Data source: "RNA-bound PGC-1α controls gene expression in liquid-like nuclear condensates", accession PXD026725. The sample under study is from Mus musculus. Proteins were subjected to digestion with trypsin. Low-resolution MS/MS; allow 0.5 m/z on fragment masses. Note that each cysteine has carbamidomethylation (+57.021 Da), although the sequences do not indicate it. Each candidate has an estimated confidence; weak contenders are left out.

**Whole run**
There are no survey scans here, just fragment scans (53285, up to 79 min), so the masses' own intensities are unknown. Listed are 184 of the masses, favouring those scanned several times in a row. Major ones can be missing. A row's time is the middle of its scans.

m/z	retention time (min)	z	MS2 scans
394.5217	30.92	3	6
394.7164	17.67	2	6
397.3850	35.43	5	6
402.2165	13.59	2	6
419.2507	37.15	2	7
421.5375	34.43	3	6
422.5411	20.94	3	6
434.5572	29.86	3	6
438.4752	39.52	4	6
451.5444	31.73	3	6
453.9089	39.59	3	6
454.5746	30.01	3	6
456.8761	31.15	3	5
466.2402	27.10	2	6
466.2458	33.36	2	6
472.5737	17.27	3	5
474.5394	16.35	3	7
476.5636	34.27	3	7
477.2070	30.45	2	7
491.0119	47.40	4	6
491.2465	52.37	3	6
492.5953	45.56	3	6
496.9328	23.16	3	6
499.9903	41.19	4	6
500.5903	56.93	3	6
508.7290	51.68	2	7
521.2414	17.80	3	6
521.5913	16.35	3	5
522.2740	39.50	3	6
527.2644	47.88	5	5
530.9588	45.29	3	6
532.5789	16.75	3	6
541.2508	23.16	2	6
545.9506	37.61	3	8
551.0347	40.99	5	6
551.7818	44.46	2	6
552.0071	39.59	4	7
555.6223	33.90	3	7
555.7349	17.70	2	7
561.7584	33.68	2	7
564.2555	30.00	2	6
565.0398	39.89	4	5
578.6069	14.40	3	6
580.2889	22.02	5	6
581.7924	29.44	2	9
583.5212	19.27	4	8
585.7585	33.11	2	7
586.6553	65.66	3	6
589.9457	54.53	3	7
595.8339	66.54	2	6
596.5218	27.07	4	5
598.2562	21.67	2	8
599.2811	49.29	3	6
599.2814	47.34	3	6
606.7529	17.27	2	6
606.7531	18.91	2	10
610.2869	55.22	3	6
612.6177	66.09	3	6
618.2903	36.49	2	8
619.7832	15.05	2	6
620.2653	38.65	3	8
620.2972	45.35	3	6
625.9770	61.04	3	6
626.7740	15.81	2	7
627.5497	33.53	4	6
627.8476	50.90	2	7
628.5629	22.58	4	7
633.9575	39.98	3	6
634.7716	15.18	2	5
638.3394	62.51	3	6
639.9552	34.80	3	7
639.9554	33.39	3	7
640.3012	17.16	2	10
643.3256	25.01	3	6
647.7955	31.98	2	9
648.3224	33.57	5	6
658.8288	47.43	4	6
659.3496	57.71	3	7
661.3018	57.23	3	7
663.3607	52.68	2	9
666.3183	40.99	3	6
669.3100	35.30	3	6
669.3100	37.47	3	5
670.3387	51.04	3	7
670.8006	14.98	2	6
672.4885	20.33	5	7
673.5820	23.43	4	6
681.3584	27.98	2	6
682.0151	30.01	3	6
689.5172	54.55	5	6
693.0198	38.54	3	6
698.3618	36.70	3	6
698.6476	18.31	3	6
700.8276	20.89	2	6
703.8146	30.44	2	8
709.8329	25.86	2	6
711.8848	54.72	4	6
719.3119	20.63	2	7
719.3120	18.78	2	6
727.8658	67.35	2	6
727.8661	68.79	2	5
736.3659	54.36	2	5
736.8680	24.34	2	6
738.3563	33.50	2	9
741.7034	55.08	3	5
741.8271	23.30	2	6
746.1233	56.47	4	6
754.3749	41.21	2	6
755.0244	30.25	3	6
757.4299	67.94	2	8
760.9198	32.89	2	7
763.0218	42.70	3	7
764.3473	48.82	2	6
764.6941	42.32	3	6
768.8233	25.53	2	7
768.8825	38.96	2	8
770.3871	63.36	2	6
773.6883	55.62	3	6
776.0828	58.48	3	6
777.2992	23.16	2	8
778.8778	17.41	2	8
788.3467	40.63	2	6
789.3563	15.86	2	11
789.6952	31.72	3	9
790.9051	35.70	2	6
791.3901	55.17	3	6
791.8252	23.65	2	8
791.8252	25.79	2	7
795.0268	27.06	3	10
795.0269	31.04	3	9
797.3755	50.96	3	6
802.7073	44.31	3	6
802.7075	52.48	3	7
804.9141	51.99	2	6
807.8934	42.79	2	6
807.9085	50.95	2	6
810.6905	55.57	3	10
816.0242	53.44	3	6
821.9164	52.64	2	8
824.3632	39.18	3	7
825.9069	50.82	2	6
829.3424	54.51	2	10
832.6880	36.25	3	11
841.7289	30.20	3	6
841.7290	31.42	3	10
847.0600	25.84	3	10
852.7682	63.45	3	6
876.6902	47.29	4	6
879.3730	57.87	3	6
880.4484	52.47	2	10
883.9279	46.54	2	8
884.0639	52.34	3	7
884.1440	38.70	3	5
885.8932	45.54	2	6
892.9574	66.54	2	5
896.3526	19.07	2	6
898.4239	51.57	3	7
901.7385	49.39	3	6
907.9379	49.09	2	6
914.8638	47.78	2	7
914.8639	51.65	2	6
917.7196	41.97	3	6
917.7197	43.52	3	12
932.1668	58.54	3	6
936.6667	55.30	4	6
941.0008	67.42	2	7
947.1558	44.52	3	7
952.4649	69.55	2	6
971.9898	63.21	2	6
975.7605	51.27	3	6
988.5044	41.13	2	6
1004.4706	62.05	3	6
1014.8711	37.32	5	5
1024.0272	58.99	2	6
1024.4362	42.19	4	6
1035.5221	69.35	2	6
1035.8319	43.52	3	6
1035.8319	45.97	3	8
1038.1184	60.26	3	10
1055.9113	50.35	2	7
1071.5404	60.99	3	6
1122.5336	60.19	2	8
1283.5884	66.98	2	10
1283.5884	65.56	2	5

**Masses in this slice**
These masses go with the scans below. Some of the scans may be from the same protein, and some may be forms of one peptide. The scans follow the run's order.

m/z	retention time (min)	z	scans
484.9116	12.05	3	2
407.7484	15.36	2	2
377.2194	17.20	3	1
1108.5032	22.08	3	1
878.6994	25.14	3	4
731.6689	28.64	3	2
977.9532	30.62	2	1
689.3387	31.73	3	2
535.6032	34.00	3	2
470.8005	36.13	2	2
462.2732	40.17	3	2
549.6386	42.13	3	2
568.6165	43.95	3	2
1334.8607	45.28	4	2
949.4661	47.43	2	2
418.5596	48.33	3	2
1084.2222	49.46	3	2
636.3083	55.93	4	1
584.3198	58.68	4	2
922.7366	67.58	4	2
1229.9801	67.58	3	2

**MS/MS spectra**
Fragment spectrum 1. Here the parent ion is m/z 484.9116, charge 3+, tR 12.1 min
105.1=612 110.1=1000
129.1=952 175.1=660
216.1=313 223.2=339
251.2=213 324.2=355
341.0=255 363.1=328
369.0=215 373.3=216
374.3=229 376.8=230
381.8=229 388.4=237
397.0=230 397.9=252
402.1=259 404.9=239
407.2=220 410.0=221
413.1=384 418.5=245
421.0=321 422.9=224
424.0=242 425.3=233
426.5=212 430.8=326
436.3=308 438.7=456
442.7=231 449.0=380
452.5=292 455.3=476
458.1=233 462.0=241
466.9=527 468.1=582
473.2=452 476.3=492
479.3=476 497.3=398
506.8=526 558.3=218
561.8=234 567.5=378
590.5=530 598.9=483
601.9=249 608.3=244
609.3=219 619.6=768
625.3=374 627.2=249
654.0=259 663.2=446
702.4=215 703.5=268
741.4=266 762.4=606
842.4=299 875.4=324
Hits:
- SQPQHLHQGQHR: 0.99
Protein: Tudor domain-containing protein 3 (Tdrd3, Q91W18)
Fragment matches:
110.1,imm H
175.1,y1
216.1,b2
381.8,y6++
438.7,y7++
497.3,y4
506.8,y8++
608.3,y5-NH3
619.6,y10++
625.3,y5
762.4,y6
875.4,y7

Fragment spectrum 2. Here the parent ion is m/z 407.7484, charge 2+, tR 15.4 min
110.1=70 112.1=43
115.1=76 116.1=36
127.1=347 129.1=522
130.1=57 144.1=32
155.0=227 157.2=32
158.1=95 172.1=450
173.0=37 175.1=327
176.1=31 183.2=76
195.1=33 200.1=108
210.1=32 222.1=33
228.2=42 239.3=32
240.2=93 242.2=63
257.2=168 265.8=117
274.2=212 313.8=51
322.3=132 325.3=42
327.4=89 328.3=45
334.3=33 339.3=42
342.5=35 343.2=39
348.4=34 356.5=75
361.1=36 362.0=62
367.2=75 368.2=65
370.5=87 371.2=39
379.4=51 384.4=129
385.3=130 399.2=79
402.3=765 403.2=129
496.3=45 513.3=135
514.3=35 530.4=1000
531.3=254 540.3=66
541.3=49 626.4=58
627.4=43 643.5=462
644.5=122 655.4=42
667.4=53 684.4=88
Hits:
- GNLKQVR: 0.99
Protein: Paraspeckle component 1 (Pspc1, Q8R326)
Fragment matches:
144.1,a2
155.0,b2-NH3
158.1,y1-NH3
172.1,b2
175.1,y1
257.2,a3 or y2-NH3
265.8,y4++
274.2,y2
322.3,y5++
385.3,y3-NH3 or a4
402.3,y3
403.2,y3 M+1
513.3,y4-NH3 or a5
530.4,y4
531.3,y4 M+1
626.4,y5-NH3
643.5,y5
644.5,y5 M+1

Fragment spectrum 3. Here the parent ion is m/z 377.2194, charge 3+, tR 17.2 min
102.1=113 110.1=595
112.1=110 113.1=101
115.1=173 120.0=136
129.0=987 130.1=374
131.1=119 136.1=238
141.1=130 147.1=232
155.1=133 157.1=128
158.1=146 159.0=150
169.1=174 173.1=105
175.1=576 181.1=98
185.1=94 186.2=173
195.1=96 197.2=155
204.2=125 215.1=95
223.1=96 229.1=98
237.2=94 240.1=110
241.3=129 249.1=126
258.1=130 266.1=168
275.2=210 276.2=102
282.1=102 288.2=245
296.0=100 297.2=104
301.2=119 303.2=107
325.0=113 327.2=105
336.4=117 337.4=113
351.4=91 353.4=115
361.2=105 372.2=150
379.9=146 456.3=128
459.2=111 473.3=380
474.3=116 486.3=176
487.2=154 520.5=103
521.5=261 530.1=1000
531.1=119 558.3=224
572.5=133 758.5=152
Hits:
- ASGRGEVGKLR: 0.99
Protein: General transcription factor IIF subunit 2 (Gtf2f2, Q8R0A0)
Fragment matches:
141.1,b2-H2O
157.1,y1-H2O
158.1,y1-NH3
159.0,b2
175.1,y1
215.1,b5++
288.2,y2
351.4,y6++
372.2,b4
379.9,y7++
456.3,y4-NH3
473.3,y4
474.3,y4 M+1
486.3,y9++
530.1,y10++
558.3,b6
572.5,y5
758.5,y7

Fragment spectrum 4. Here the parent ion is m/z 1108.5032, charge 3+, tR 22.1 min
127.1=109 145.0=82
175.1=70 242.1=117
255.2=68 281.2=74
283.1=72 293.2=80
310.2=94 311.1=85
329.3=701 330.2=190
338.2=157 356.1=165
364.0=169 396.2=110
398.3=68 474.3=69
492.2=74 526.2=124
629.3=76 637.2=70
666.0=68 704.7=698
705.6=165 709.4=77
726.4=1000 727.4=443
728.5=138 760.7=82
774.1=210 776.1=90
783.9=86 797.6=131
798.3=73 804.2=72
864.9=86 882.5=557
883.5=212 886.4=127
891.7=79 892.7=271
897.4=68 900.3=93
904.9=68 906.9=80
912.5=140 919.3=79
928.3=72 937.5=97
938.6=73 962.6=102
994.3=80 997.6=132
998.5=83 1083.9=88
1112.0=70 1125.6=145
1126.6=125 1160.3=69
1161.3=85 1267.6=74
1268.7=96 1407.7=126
Hits: no peptide assigned

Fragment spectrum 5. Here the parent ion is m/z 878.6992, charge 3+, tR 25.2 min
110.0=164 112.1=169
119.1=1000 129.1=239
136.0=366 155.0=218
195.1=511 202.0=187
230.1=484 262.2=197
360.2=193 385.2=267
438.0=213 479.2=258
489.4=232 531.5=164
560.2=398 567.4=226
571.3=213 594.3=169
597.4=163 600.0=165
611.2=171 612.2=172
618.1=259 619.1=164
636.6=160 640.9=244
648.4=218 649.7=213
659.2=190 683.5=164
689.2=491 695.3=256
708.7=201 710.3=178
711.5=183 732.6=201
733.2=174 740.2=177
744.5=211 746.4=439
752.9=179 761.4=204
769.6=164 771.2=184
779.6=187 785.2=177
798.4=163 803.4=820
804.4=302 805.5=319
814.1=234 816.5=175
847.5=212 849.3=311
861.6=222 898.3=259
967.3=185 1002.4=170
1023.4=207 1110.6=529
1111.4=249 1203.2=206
Hits:
- TQPGTEPEHDTDTDSGYGGEAEQGR: 0.99
Protein: Class E basic helix-loop-helix protein 41 (Bhlhe41, Q99PV5)
Fragment matches:
110.0,imm H
136.0,imm Y
230.1,b2
360.2,y3
489.4,y4 or b9++
560.2,y5
597.4,b11++ or b6-NH3
689.2,y6
711.5,b7
746.4,y7
803.4,y8
804.4,y8 M+1
898.3,y17++
1023.4,y10
1110.6,y11
1111.4,y11 M+1
1203.2,y23++

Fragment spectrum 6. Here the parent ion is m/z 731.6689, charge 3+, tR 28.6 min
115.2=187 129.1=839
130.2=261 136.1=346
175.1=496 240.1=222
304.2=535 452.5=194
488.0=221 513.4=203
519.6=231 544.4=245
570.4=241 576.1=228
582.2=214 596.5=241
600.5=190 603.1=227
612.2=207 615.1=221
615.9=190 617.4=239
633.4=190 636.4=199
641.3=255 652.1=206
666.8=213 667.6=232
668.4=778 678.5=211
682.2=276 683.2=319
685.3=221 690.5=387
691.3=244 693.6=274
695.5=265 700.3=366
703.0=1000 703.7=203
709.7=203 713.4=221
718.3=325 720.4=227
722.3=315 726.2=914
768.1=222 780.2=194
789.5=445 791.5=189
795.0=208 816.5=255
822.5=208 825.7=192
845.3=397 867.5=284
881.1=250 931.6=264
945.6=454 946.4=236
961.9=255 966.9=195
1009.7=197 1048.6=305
Hits:
- NRGSERPSSSSGSDVWAEER: 0.99
Protein: Tudor domain-containing protein 3 (Tdrd3, Q91W18)
Fragment matches:
136.1,b2++
175.1,y1
304.2,y2
544.4,b5
612.2,y11++
690.5,y5
700.3,b6
703.0,b14++
726.2,prec-H2O+++
789.5,y6
825.7,y15++
845.3,b16++
867.5,b8-NH3
881.1,b17++ or y16-H2O++
945.6,b18++
961.9,y18++
1048.6,y9

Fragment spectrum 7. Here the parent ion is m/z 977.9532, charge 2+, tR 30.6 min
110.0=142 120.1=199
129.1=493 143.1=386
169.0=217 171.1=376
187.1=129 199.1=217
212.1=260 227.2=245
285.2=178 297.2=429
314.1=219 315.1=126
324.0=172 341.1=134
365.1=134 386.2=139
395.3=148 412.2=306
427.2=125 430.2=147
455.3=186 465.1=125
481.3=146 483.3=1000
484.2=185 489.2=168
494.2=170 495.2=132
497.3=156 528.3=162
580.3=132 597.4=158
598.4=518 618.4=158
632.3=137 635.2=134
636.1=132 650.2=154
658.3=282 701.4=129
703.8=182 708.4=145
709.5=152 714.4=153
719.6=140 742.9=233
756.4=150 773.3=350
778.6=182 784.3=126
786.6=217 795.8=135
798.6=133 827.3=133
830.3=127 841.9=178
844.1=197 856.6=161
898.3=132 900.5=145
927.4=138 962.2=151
Hits:
- AVNPESSQEDATQPAKDAP: 0.90
Protein: Class E basic helix-loop-helix protein 41 (Bhlhe41, Q99PV5)
Fragment matches:
143.1,a2
171.1,b2
187.1,y2
285.2,b3
365.1,b4-NH3
430.2,y4
483.3,a5 or y5-H2O
494.2,b5-NH3
580.3,b6-H2O
598.4,y6 or b6
898.3,y9

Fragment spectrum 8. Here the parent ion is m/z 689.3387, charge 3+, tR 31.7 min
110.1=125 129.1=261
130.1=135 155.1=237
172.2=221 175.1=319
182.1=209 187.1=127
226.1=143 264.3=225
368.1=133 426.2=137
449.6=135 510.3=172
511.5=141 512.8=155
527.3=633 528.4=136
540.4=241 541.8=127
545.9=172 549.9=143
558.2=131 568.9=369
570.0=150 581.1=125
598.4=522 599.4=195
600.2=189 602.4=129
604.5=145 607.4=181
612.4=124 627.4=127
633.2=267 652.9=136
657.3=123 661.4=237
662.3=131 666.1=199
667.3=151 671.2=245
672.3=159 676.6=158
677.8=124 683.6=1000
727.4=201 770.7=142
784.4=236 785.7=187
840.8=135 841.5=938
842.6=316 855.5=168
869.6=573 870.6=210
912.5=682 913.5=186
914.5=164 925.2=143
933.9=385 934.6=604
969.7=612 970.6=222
Hits:
- QAEGGERGSGPAGAGGEAPAALR: 0.99
Protein: Exosome complex component MTR3 (Exosc6, Q8BTW3)
Fragment matches:
172.2,a2
175.1,y1
182.1,b2-H2O
264.3,y5++
426.2,b5-NH3
510.3,y5-NH3
527.3,y5
528.4,y5 M+1
540.4,b12-H2O++
598.4,y6
599.4,y6 M+1
683.6,prec-H2O+++
727.4,y7
770.7,b18++
784.4,y8
841.5,y9
842.6,y9 M+1
869.6,y20++
912.5,y10
913.5,y10 M+1
933.9,y21++
969.7,y22++

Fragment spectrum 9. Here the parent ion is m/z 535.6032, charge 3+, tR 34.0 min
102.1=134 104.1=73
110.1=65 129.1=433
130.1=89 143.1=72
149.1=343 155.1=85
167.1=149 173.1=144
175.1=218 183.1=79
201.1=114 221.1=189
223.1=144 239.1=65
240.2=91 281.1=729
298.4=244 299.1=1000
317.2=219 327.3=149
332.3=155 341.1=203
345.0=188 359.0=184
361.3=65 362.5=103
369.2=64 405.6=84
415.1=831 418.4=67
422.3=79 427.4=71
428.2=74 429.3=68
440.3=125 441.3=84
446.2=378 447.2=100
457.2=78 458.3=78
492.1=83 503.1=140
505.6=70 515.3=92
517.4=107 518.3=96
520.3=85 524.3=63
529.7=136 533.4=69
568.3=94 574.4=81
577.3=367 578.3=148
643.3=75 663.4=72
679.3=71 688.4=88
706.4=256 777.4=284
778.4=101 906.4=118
Hits:
- EAKEKLEAEMEAAR: 0.99
Protein: Paraspeckle component 1 (Pspc1, Q8R326)
Fragment matches:
102.1,a1
104.1,imm M
173.1,a2
175.1,y1
183.1,b2-H2O
201.1,b2
317.2,y3
415.1,b7++
428.2,y4-H2O
440.3,b4-H2O
446.2,y4
447.2,y4 M+1
458.3,b4
529.7,prec-H2O+++
568.3,b5-H2O
574.4,y10++
577.3,y5
578.3,y5 M+1
706.4,y6
777.4,y7
778.4,y7 M+1
906.4,y8

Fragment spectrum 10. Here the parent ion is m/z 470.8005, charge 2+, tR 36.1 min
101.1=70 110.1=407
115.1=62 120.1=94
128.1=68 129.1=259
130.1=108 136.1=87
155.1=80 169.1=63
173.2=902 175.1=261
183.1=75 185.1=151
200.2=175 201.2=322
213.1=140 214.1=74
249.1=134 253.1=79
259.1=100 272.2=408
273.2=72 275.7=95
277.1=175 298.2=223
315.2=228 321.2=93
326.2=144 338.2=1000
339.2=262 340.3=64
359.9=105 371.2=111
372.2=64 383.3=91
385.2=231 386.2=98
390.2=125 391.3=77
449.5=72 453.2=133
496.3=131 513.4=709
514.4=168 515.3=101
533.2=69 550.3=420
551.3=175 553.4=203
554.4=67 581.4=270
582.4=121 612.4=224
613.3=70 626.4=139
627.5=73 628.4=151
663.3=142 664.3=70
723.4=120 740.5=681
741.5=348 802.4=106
Hits:
- TVVQLKPR: 0.65
- another sequence or form: 0.35
Protein: Dystonin (Dst, Q91ZU6), if the peptide is right
Fragment matches:
173.2,a2
175.1,y1
183.1,b2-H2O
201.2,b2
272.2,y2 or a3
321.2,y5++
383.3,y3-NH3
496.3,y4-NH3
513.4,y4
514.4,y4 M+1
723.4,y6-NH3
740.5,y6
741.5,y6 M+1

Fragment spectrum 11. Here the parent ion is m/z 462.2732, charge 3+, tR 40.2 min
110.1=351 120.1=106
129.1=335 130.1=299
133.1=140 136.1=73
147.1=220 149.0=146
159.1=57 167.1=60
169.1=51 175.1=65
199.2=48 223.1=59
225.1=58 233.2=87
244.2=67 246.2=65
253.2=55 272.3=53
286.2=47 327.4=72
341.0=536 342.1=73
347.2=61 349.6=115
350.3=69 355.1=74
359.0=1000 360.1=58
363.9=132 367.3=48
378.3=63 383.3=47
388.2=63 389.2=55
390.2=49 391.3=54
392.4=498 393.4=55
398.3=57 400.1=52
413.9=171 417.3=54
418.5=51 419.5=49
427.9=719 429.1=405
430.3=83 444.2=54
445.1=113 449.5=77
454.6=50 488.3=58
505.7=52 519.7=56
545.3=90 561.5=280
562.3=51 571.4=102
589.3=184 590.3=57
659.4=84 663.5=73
Hits:
- IRFATHGAALTVK: 0.99
Protein: Paraspeckle component 1 (Pspc1, Q8R326)
Fragment matches:
110.1,imm H
120.1,imm F
129.1,y1-H2O
147.1,y1
246.2,y2
347.2,y3
363.9,b6++
392.4,b7++
413.9,b12+++
417.3,b3
427.9,b8++
488.3,b4
571.4,b5-H2O
589.3,b5
590.3,b5 M+1
659.4,y7

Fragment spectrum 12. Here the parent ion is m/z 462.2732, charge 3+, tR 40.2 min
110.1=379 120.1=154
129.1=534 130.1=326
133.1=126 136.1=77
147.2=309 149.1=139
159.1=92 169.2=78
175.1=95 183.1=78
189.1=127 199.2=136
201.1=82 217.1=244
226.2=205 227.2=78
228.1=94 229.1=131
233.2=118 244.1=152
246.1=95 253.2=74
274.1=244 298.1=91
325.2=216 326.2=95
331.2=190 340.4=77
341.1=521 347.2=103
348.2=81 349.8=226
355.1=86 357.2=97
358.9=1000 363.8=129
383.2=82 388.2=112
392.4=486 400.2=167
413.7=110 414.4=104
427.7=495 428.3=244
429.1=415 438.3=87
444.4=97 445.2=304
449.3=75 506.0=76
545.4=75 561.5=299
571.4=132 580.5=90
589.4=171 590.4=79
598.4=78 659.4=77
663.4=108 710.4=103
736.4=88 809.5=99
The same precursor as scan 11 and at about the same time. Recurring here: scan 11's b5, b6++, b7++, b8++, y1, y2, y3 and y7.
Hits:
- IRFATHGAALTVK: 0.99
Protein: Paraspeckle component 1 (Pspc1, Q8R326)
Fragment matches:
110.1,imm H
120.1,imm F
129.1,y1-H2O
147.2,y1
228.1,y2-H2O
246.1,y2
253.2,b2-NH3
347.2,y3
363.8,b6++
392.4,b7++
400.2,b3-NH3
427.7,b8++
449.3,y9++
571.4,b5-H2O
589.4,b5
590.4,b5 M+1
659.4,y7

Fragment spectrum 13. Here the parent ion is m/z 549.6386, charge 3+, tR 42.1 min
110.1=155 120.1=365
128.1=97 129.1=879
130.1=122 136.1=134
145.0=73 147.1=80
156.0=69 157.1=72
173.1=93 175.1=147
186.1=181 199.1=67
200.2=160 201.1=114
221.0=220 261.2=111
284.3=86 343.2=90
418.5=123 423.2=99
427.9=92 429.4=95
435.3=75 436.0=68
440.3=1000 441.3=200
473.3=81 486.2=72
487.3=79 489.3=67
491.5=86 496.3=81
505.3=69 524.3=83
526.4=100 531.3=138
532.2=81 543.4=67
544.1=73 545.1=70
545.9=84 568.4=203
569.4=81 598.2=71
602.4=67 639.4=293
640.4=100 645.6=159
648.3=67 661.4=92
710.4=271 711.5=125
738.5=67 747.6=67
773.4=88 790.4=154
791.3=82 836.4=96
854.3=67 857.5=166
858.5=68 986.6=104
Hits:
- ATGKGFVEFAAKPPAR: 0.99
Protein: Paraspeckle component 1 (Pspc1, Q8R326)
Fragment matches:
120.1,imm F
145.0,a2
157.1,y1-H2O
173.1,b2
175.1,y1
343.2,y3
423.2,y4-NH3
429.4,y8++
440.3,y4
441.3,y4 M+1
531.3,b11-H2O++
543.4,y10++
568.4,y5
569.4,y5 M+1
639.4,y6
640.4,y6 M+1
645.6,y12++
661.4,b7
710.4,y7
711.5,y7 M+1
790.4,b8
791.3,b8 M+1
857.5,y8
858.5,y8 M+1
986.6,y9

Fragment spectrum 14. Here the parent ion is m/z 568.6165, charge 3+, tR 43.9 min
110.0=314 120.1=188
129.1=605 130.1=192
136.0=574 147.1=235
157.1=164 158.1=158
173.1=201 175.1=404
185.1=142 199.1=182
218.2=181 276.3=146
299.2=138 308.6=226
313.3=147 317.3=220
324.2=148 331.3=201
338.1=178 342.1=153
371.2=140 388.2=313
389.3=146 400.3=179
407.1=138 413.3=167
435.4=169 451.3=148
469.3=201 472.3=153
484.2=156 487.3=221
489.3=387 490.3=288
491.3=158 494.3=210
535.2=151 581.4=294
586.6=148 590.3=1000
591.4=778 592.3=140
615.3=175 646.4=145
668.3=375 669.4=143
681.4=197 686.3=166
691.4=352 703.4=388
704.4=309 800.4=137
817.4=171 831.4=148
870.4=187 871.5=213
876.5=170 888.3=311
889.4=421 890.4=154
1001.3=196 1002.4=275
Hits:
- GFHSGEDSALITTAAAR: 0.99
Protein: Dystonin (Dst, Q91ZU6)
Fragment matches:
110.0,imm H
120.1,imm F
157.1,y1-H2O
175.1,y1
299.2,y3-H2O
317.3,y3
342.1,b3
388.2,y4
472.3,y5-NH3
489.3,y5
590.3,y6
615.3,b6
703.4,y7
817.4,b8
888.3,b9

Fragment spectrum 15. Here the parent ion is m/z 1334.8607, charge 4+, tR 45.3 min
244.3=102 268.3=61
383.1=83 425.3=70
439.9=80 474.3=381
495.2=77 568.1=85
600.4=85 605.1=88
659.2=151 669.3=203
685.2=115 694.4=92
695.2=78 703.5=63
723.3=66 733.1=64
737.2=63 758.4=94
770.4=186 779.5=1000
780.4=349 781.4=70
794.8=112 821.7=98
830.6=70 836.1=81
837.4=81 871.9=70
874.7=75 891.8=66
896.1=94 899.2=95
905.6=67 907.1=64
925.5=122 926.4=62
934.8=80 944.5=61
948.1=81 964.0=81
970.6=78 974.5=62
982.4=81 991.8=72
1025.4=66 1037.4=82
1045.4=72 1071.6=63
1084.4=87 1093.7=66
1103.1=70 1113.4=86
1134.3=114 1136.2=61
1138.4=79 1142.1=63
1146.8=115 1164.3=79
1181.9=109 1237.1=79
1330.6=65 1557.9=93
Hits: unidentified

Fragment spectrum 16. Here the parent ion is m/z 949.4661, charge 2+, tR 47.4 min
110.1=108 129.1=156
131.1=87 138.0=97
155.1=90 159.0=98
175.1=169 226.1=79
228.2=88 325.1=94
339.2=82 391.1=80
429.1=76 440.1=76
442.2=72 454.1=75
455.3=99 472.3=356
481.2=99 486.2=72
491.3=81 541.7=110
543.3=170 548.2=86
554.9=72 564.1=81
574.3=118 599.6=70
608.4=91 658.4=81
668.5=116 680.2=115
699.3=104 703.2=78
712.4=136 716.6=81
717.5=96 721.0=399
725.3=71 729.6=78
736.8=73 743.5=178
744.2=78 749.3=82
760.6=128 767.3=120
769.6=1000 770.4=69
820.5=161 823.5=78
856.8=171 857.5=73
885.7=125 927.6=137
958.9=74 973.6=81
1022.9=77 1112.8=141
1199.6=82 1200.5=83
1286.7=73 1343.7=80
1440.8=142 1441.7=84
Hits:
- SADSPPGSSGQALSLAPAER: 0.99
Protein: Sine oculis-binding protein homolog (Sobp, Q0P5V2)
Fragment matches:
131.1,a2
159.0,b2
175.1,y1
455.3,y4-NH3
472.3,y4
543.3,y5
699.3,b8
721.0,y15++
725.3,y7-H2O
743.5,y7
760.6,y16-H2O++
769.6,y16++
927.6,y9
1112.8,y11
1199.6,y12
1286.7,y13
1343.7,y14
1440.8,y15
1441.7,y15 M+1

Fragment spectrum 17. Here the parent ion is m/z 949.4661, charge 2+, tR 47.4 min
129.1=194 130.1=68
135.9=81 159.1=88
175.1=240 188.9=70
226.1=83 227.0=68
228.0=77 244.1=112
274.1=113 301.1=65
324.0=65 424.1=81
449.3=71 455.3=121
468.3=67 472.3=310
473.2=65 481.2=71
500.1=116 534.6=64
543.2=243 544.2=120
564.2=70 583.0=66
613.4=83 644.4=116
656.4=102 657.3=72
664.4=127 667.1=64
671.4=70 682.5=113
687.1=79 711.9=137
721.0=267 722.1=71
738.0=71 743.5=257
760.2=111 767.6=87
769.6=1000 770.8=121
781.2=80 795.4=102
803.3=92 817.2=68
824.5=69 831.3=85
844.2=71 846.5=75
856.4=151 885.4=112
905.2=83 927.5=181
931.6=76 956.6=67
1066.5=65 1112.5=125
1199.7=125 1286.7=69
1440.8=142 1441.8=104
Same precursor as scan 16 and at about the same time. The peaks in common include scan 16's y7, y9, y11, y12, y13, y15, y15++ and y16++.
Hits:
- SADSPPGSSGQALSLAPAER: 0.99
Protein: Sine oculis-binding protein homolog (Sobp, Q0P5V2)
Fragment matches:
159.1,b2
175.1,y1
274.1,b3
455.3,y4-NH3
472.3,y4
473.2,y4 M+1
543.2,y5
656.4,y6
671.4,a8
721.0,y15++
743.5,y7
769.6,y16++
856.4,y8
927.5,y9
1112.5,y11
1199.7,y12
1286.7,y13
1440.8,y15
1441.8,y15 M+1

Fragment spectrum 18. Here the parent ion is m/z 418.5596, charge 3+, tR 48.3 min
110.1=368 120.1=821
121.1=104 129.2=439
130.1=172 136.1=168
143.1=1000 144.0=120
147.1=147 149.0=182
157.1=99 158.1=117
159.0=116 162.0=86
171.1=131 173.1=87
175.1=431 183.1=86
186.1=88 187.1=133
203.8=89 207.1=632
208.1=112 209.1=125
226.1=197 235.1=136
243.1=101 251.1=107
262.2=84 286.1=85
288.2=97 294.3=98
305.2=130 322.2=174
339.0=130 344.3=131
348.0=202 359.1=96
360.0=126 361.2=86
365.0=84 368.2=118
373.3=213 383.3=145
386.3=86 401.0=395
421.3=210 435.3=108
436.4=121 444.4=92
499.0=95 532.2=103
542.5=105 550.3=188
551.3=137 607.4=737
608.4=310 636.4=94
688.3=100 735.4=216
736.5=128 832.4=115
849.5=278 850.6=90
Hits: no peptide assigned

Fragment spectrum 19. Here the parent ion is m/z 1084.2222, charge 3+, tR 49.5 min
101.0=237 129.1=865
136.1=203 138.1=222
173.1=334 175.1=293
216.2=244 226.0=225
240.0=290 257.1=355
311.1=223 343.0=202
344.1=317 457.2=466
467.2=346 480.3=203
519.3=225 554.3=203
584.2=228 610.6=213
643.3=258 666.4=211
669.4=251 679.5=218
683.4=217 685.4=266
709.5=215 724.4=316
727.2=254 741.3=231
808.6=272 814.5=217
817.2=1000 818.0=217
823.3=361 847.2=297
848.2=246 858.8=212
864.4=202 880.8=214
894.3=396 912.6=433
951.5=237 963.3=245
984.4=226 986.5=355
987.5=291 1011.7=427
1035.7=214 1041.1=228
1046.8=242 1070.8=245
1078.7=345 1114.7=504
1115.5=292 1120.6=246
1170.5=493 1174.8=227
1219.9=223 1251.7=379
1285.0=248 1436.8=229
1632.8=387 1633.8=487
Hits:
- LSQQLDKVVTTNYKPVANHQYNIEYER: 0.99
Protein: General transcription factor IIF subunit 2 (Gtf2f2, Q8R0A0)
Fragment matches:
136.1,imm Y
173.1,a2
175.1,y1
311.1,b3-H2O
457.2,b4
467.2,y3
683.4,y10++
685.4,b6
709.5,y5
817.2,y13++
823.3,y6
858.8,b15++
880.8,y14++
912.6,b8
986.5,y7
1011.7,b9
1046.8,y26+++
1078.7,prec-H2O+++
1114.7,y8
1115.5,y8 M+1
1120.6,y18++
1170.5,y19++
1219.9,y20++
1251.7,y9
1436.8,y11
1632.8,y13
1633.8,y13 M+1

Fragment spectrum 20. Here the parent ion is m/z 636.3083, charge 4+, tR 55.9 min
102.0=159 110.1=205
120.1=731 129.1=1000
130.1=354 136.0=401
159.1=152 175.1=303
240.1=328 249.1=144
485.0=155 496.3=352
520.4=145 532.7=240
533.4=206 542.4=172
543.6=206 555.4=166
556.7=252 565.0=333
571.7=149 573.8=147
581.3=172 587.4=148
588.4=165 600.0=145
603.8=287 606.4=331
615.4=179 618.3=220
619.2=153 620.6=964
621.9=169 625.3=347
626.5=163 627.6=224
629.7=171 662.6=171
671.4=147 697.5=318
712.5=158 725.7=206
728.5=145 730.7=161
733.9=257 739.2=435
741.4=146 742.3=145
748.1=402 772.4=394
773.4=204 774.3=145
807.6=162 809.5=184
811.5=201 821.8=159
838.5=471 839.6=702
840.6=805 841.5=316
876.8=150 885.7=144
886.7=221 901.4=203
Hits:
- EREQPPRFAQPGTFEFEYASR: 0.99
Protein: Paraspeckle component 1 (Pspc1, Q8R326)
Fragment matches:
102.0,a1
120.1,imm F
136.0,imm Y
175.1,y1
496.3,y4
603.8,y10++
620.6,b10++
625.3,y5
626.5,y5 M+1
697.5,b12++
748.1,b13++
772.4,y6
773.4,y6 M+1
821.8,b14++
901.4,y7

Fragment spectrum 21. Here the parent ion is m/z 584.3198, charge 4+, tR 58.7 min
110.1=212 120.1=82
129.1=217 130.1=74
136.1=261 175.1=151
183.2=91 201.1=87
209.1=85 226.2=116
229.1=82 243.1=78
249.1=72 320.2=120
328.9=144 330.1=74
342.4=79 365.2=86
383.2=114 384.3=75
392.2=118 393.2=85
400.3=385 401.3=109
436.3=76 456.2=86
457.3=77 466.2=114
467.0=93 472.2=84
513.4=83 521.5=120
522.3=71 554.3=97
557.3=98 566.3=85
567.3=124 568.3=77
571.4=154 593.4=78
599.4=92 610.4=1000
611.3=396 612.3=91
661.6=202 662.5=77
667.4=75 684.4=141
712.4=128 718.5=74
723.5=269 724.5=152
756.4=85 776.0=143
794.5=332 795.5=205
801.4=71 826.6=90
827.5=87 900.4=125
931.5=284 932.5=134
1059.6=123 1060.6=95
Hits:
- VNKDNLTDLYVQHAIPLPQR: 0.99
Protein: Ashwin (Q922M7)
Fragment matches:
110.1,imm H
136.1,imm Y
175.1,y1
229.1,b4++
342.4,b3
383.2,y3-NH3
400.3,y3
401.3,y3 M+1
513.4,y4
554.3,b5-NH3
571.4,b5
593.4,y5-NH3
610.4,y5
611.3,y5 M+1
661.6,y11++
667.4,b6-NH3
684.4,b6
723.5,y6
724.5,y6 M+1
794.5,y7
795.5,y7 M+1
900.4,b8
931.5,y8
932.5,y8 M+1
1059.6,y9
1060.6,y9 M+1

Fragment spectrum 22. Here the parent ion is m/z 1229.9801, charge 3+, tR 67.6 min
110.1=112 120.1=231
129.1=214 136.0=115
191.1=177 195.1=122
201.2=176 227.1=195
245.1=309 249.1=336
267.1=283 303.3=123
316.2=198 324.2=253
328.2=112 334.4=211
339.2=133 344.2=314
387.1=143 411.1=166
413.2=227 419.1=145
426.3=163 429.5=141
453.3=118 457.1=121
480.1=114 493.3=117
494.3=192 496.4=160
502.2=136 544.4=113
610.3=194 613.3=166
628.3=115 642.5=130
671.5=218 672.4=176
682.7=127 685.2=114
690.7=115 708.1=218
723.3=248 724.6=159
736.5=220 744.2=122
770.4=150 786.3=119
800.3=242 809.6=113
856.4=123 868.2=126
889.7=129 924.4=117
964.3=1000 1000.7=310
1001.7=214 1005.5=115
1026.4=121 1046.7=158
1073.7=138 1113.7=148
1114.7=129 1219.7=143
Hits:
- EHPFVLQSVGGQTLTVFTESSSDKLSLEGIVVQR: 0.90
Protein: General transcription factor IIF subunit 2 (Gtf2f2, Q8R0A0)
Fragment matches:
110.1,imm H
120.1,imm F
249.1,b2-H2O
267.1,b2
303.3,y2
426.3,b7++
493.3,b4-H2O
610.3,b5
671.5,y6
723.3,b6
770.4,y21+++
800.3,y7
809.6,y15++
924.4,y17++
1000.7,y9
1001.7,y9 M+1
1113.7,y10
1114.7,y10 M+1

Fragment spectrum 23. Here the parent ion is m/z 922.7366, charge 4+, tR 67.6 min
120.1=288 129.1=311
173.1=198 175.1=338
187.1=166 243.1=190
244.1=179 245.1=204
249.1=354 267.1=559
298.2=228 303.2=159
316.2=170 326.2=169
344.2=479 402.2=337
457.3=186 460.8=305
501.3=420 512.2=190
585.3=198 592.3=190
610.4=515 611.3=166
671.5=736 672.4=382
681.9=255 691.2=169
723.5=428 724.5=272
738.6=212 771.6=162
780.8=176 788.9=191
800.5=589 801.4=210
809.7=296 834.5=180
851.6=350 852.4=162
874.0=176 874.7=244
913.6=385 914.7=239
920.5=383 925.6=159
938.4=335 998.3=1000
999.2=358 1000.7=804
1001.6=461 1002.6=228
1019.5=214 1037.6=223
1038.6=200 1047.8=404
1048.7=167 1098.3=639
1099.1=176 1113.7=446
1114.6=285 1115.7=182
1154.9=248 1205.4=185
The same neutral mass as scan 22, in a different charge state and at about the same time. The peaks in common include that scan's b5, b6, y2, y6, y7, y9, y10 and y15++.
Hits:
- EHPFVLQSVGGQTLTVFTESSSDKLSLEGIVVQR: 0.99
Protein: General transcription factor IIF subunit 2 (Gtf2f2, Q8R0A0)
Fragment matches:
120.1,imm F
175.1,y1
249.1,b2-H2O
267.1,b2
303.2,y2
402.2,y3
457.3,y8++
501.3,y4
592.3,b5-H2O
610.4,b5
611.3,b5 M+1
671.5,y6
672.4,y6 M+1
691.2,b13++
723.5,b6
800.5,y7
801.4,y7 M+1
809.7,y15++
834.5,b7-NH3
851.6,b7
852.4,b7 M+1
874.0,y16++
913.6,y8
914.7,y8 M+1
938.4,b8
998.3,y18++
1000.7,y9
1001.6,y9 M+1
1019.5,b9-H2O
1037.6,b9
1047.8,y19++
1098.3,y20++
1113.7,y10
1114.6,y10 M+1
1154.9,y21++
1205.4,y22++

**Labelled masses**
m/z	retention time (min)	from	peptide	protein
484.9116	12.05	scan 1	SQPQHLHQGQHR	Tdrd3
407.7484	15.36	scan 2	GNLKQVR	Pspc1
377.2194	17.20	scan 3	ASGRGEVGKLR	Gtf2f2
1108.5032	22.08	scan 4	no label	-
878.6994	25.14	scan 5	TQPGTEPEHDTDTDSGYGGEAEQGR	Bhlhe41
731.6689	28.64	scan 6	NRGSERPSSSSGSDVWAEER	Tdrd3
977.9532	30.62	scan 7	AVNPESSQEDATQPAKDAP	Bhlhe41
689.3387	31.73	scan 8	QAEGGERGSGPAGAGGEAPAALR	Exosc6
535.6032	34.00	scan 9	EAKEKLEAEMEAAR	Pspc1
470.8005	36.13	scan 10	TVVQLKPR (uncertain)	Dst, if the peptide is right
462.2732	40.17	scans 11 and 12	IRFATHGAALTVK	Pspc1
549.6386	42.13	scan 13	ATGKGFVEFAAKPPAR	Pspc1
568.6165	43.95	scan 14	GFHSGEDSALITTAAAR	Dst
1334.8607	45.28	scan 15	no label	-
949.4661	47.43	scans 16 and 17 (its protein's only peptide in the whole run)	SADSPPGSSGQALSLAPAER	Sobp (rests on one peptide)
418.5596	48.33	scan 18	no label	-
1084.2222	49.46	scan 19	LSQQLDKVVTTNYKPVANHQYNIEYER	Gtf2f2
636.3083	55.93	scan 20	EREQPPRFAQPGTFEFEYASR	Pspc1
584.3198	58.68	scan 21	VNKDNLTDLYVQHAIPLPQR	Ashwin (Q922M7)
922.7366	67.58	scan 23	EHPFVLQSVGGQTLTVFTESSSDKLSLEGIVVQR	Gtf2f2
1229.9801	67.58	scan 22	EHPFVLQSVGGQTLTVFTESSSDKLSLEGIVVQR	Gtf2f2

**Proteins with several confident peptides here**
- Scans 1 and 6: 2 peptides of Tudor domain-containing protein 3 (Tdrd3, Q91W18). These scans cover residues 384-395 and 448-467 of its 743 residues.
- Scans 2, 9, 11, 12, 13 and 20: 5 peptides of Paraspeckle component 1 (Pspc1, Q8R326). These scans cover residues 5-11, 148-160, 194-209, 257-277 and 298-311 of its 523 residues.
- Scans 3, 19, 22 and 23: 3 peptides of General transcription factor IIF subunit 2 (Gtf2f2, Q8R0A0). These scans cover residues 34-44, 80-113 and 141-167 of its 249 residues.
- Scans 5 and 7: 2 peptides of Class E basic helix-loop-helix protein 41 (Bhlhe41, Q99PV5). These scans cover residues 212-236 and 392-410 of its 410 residues.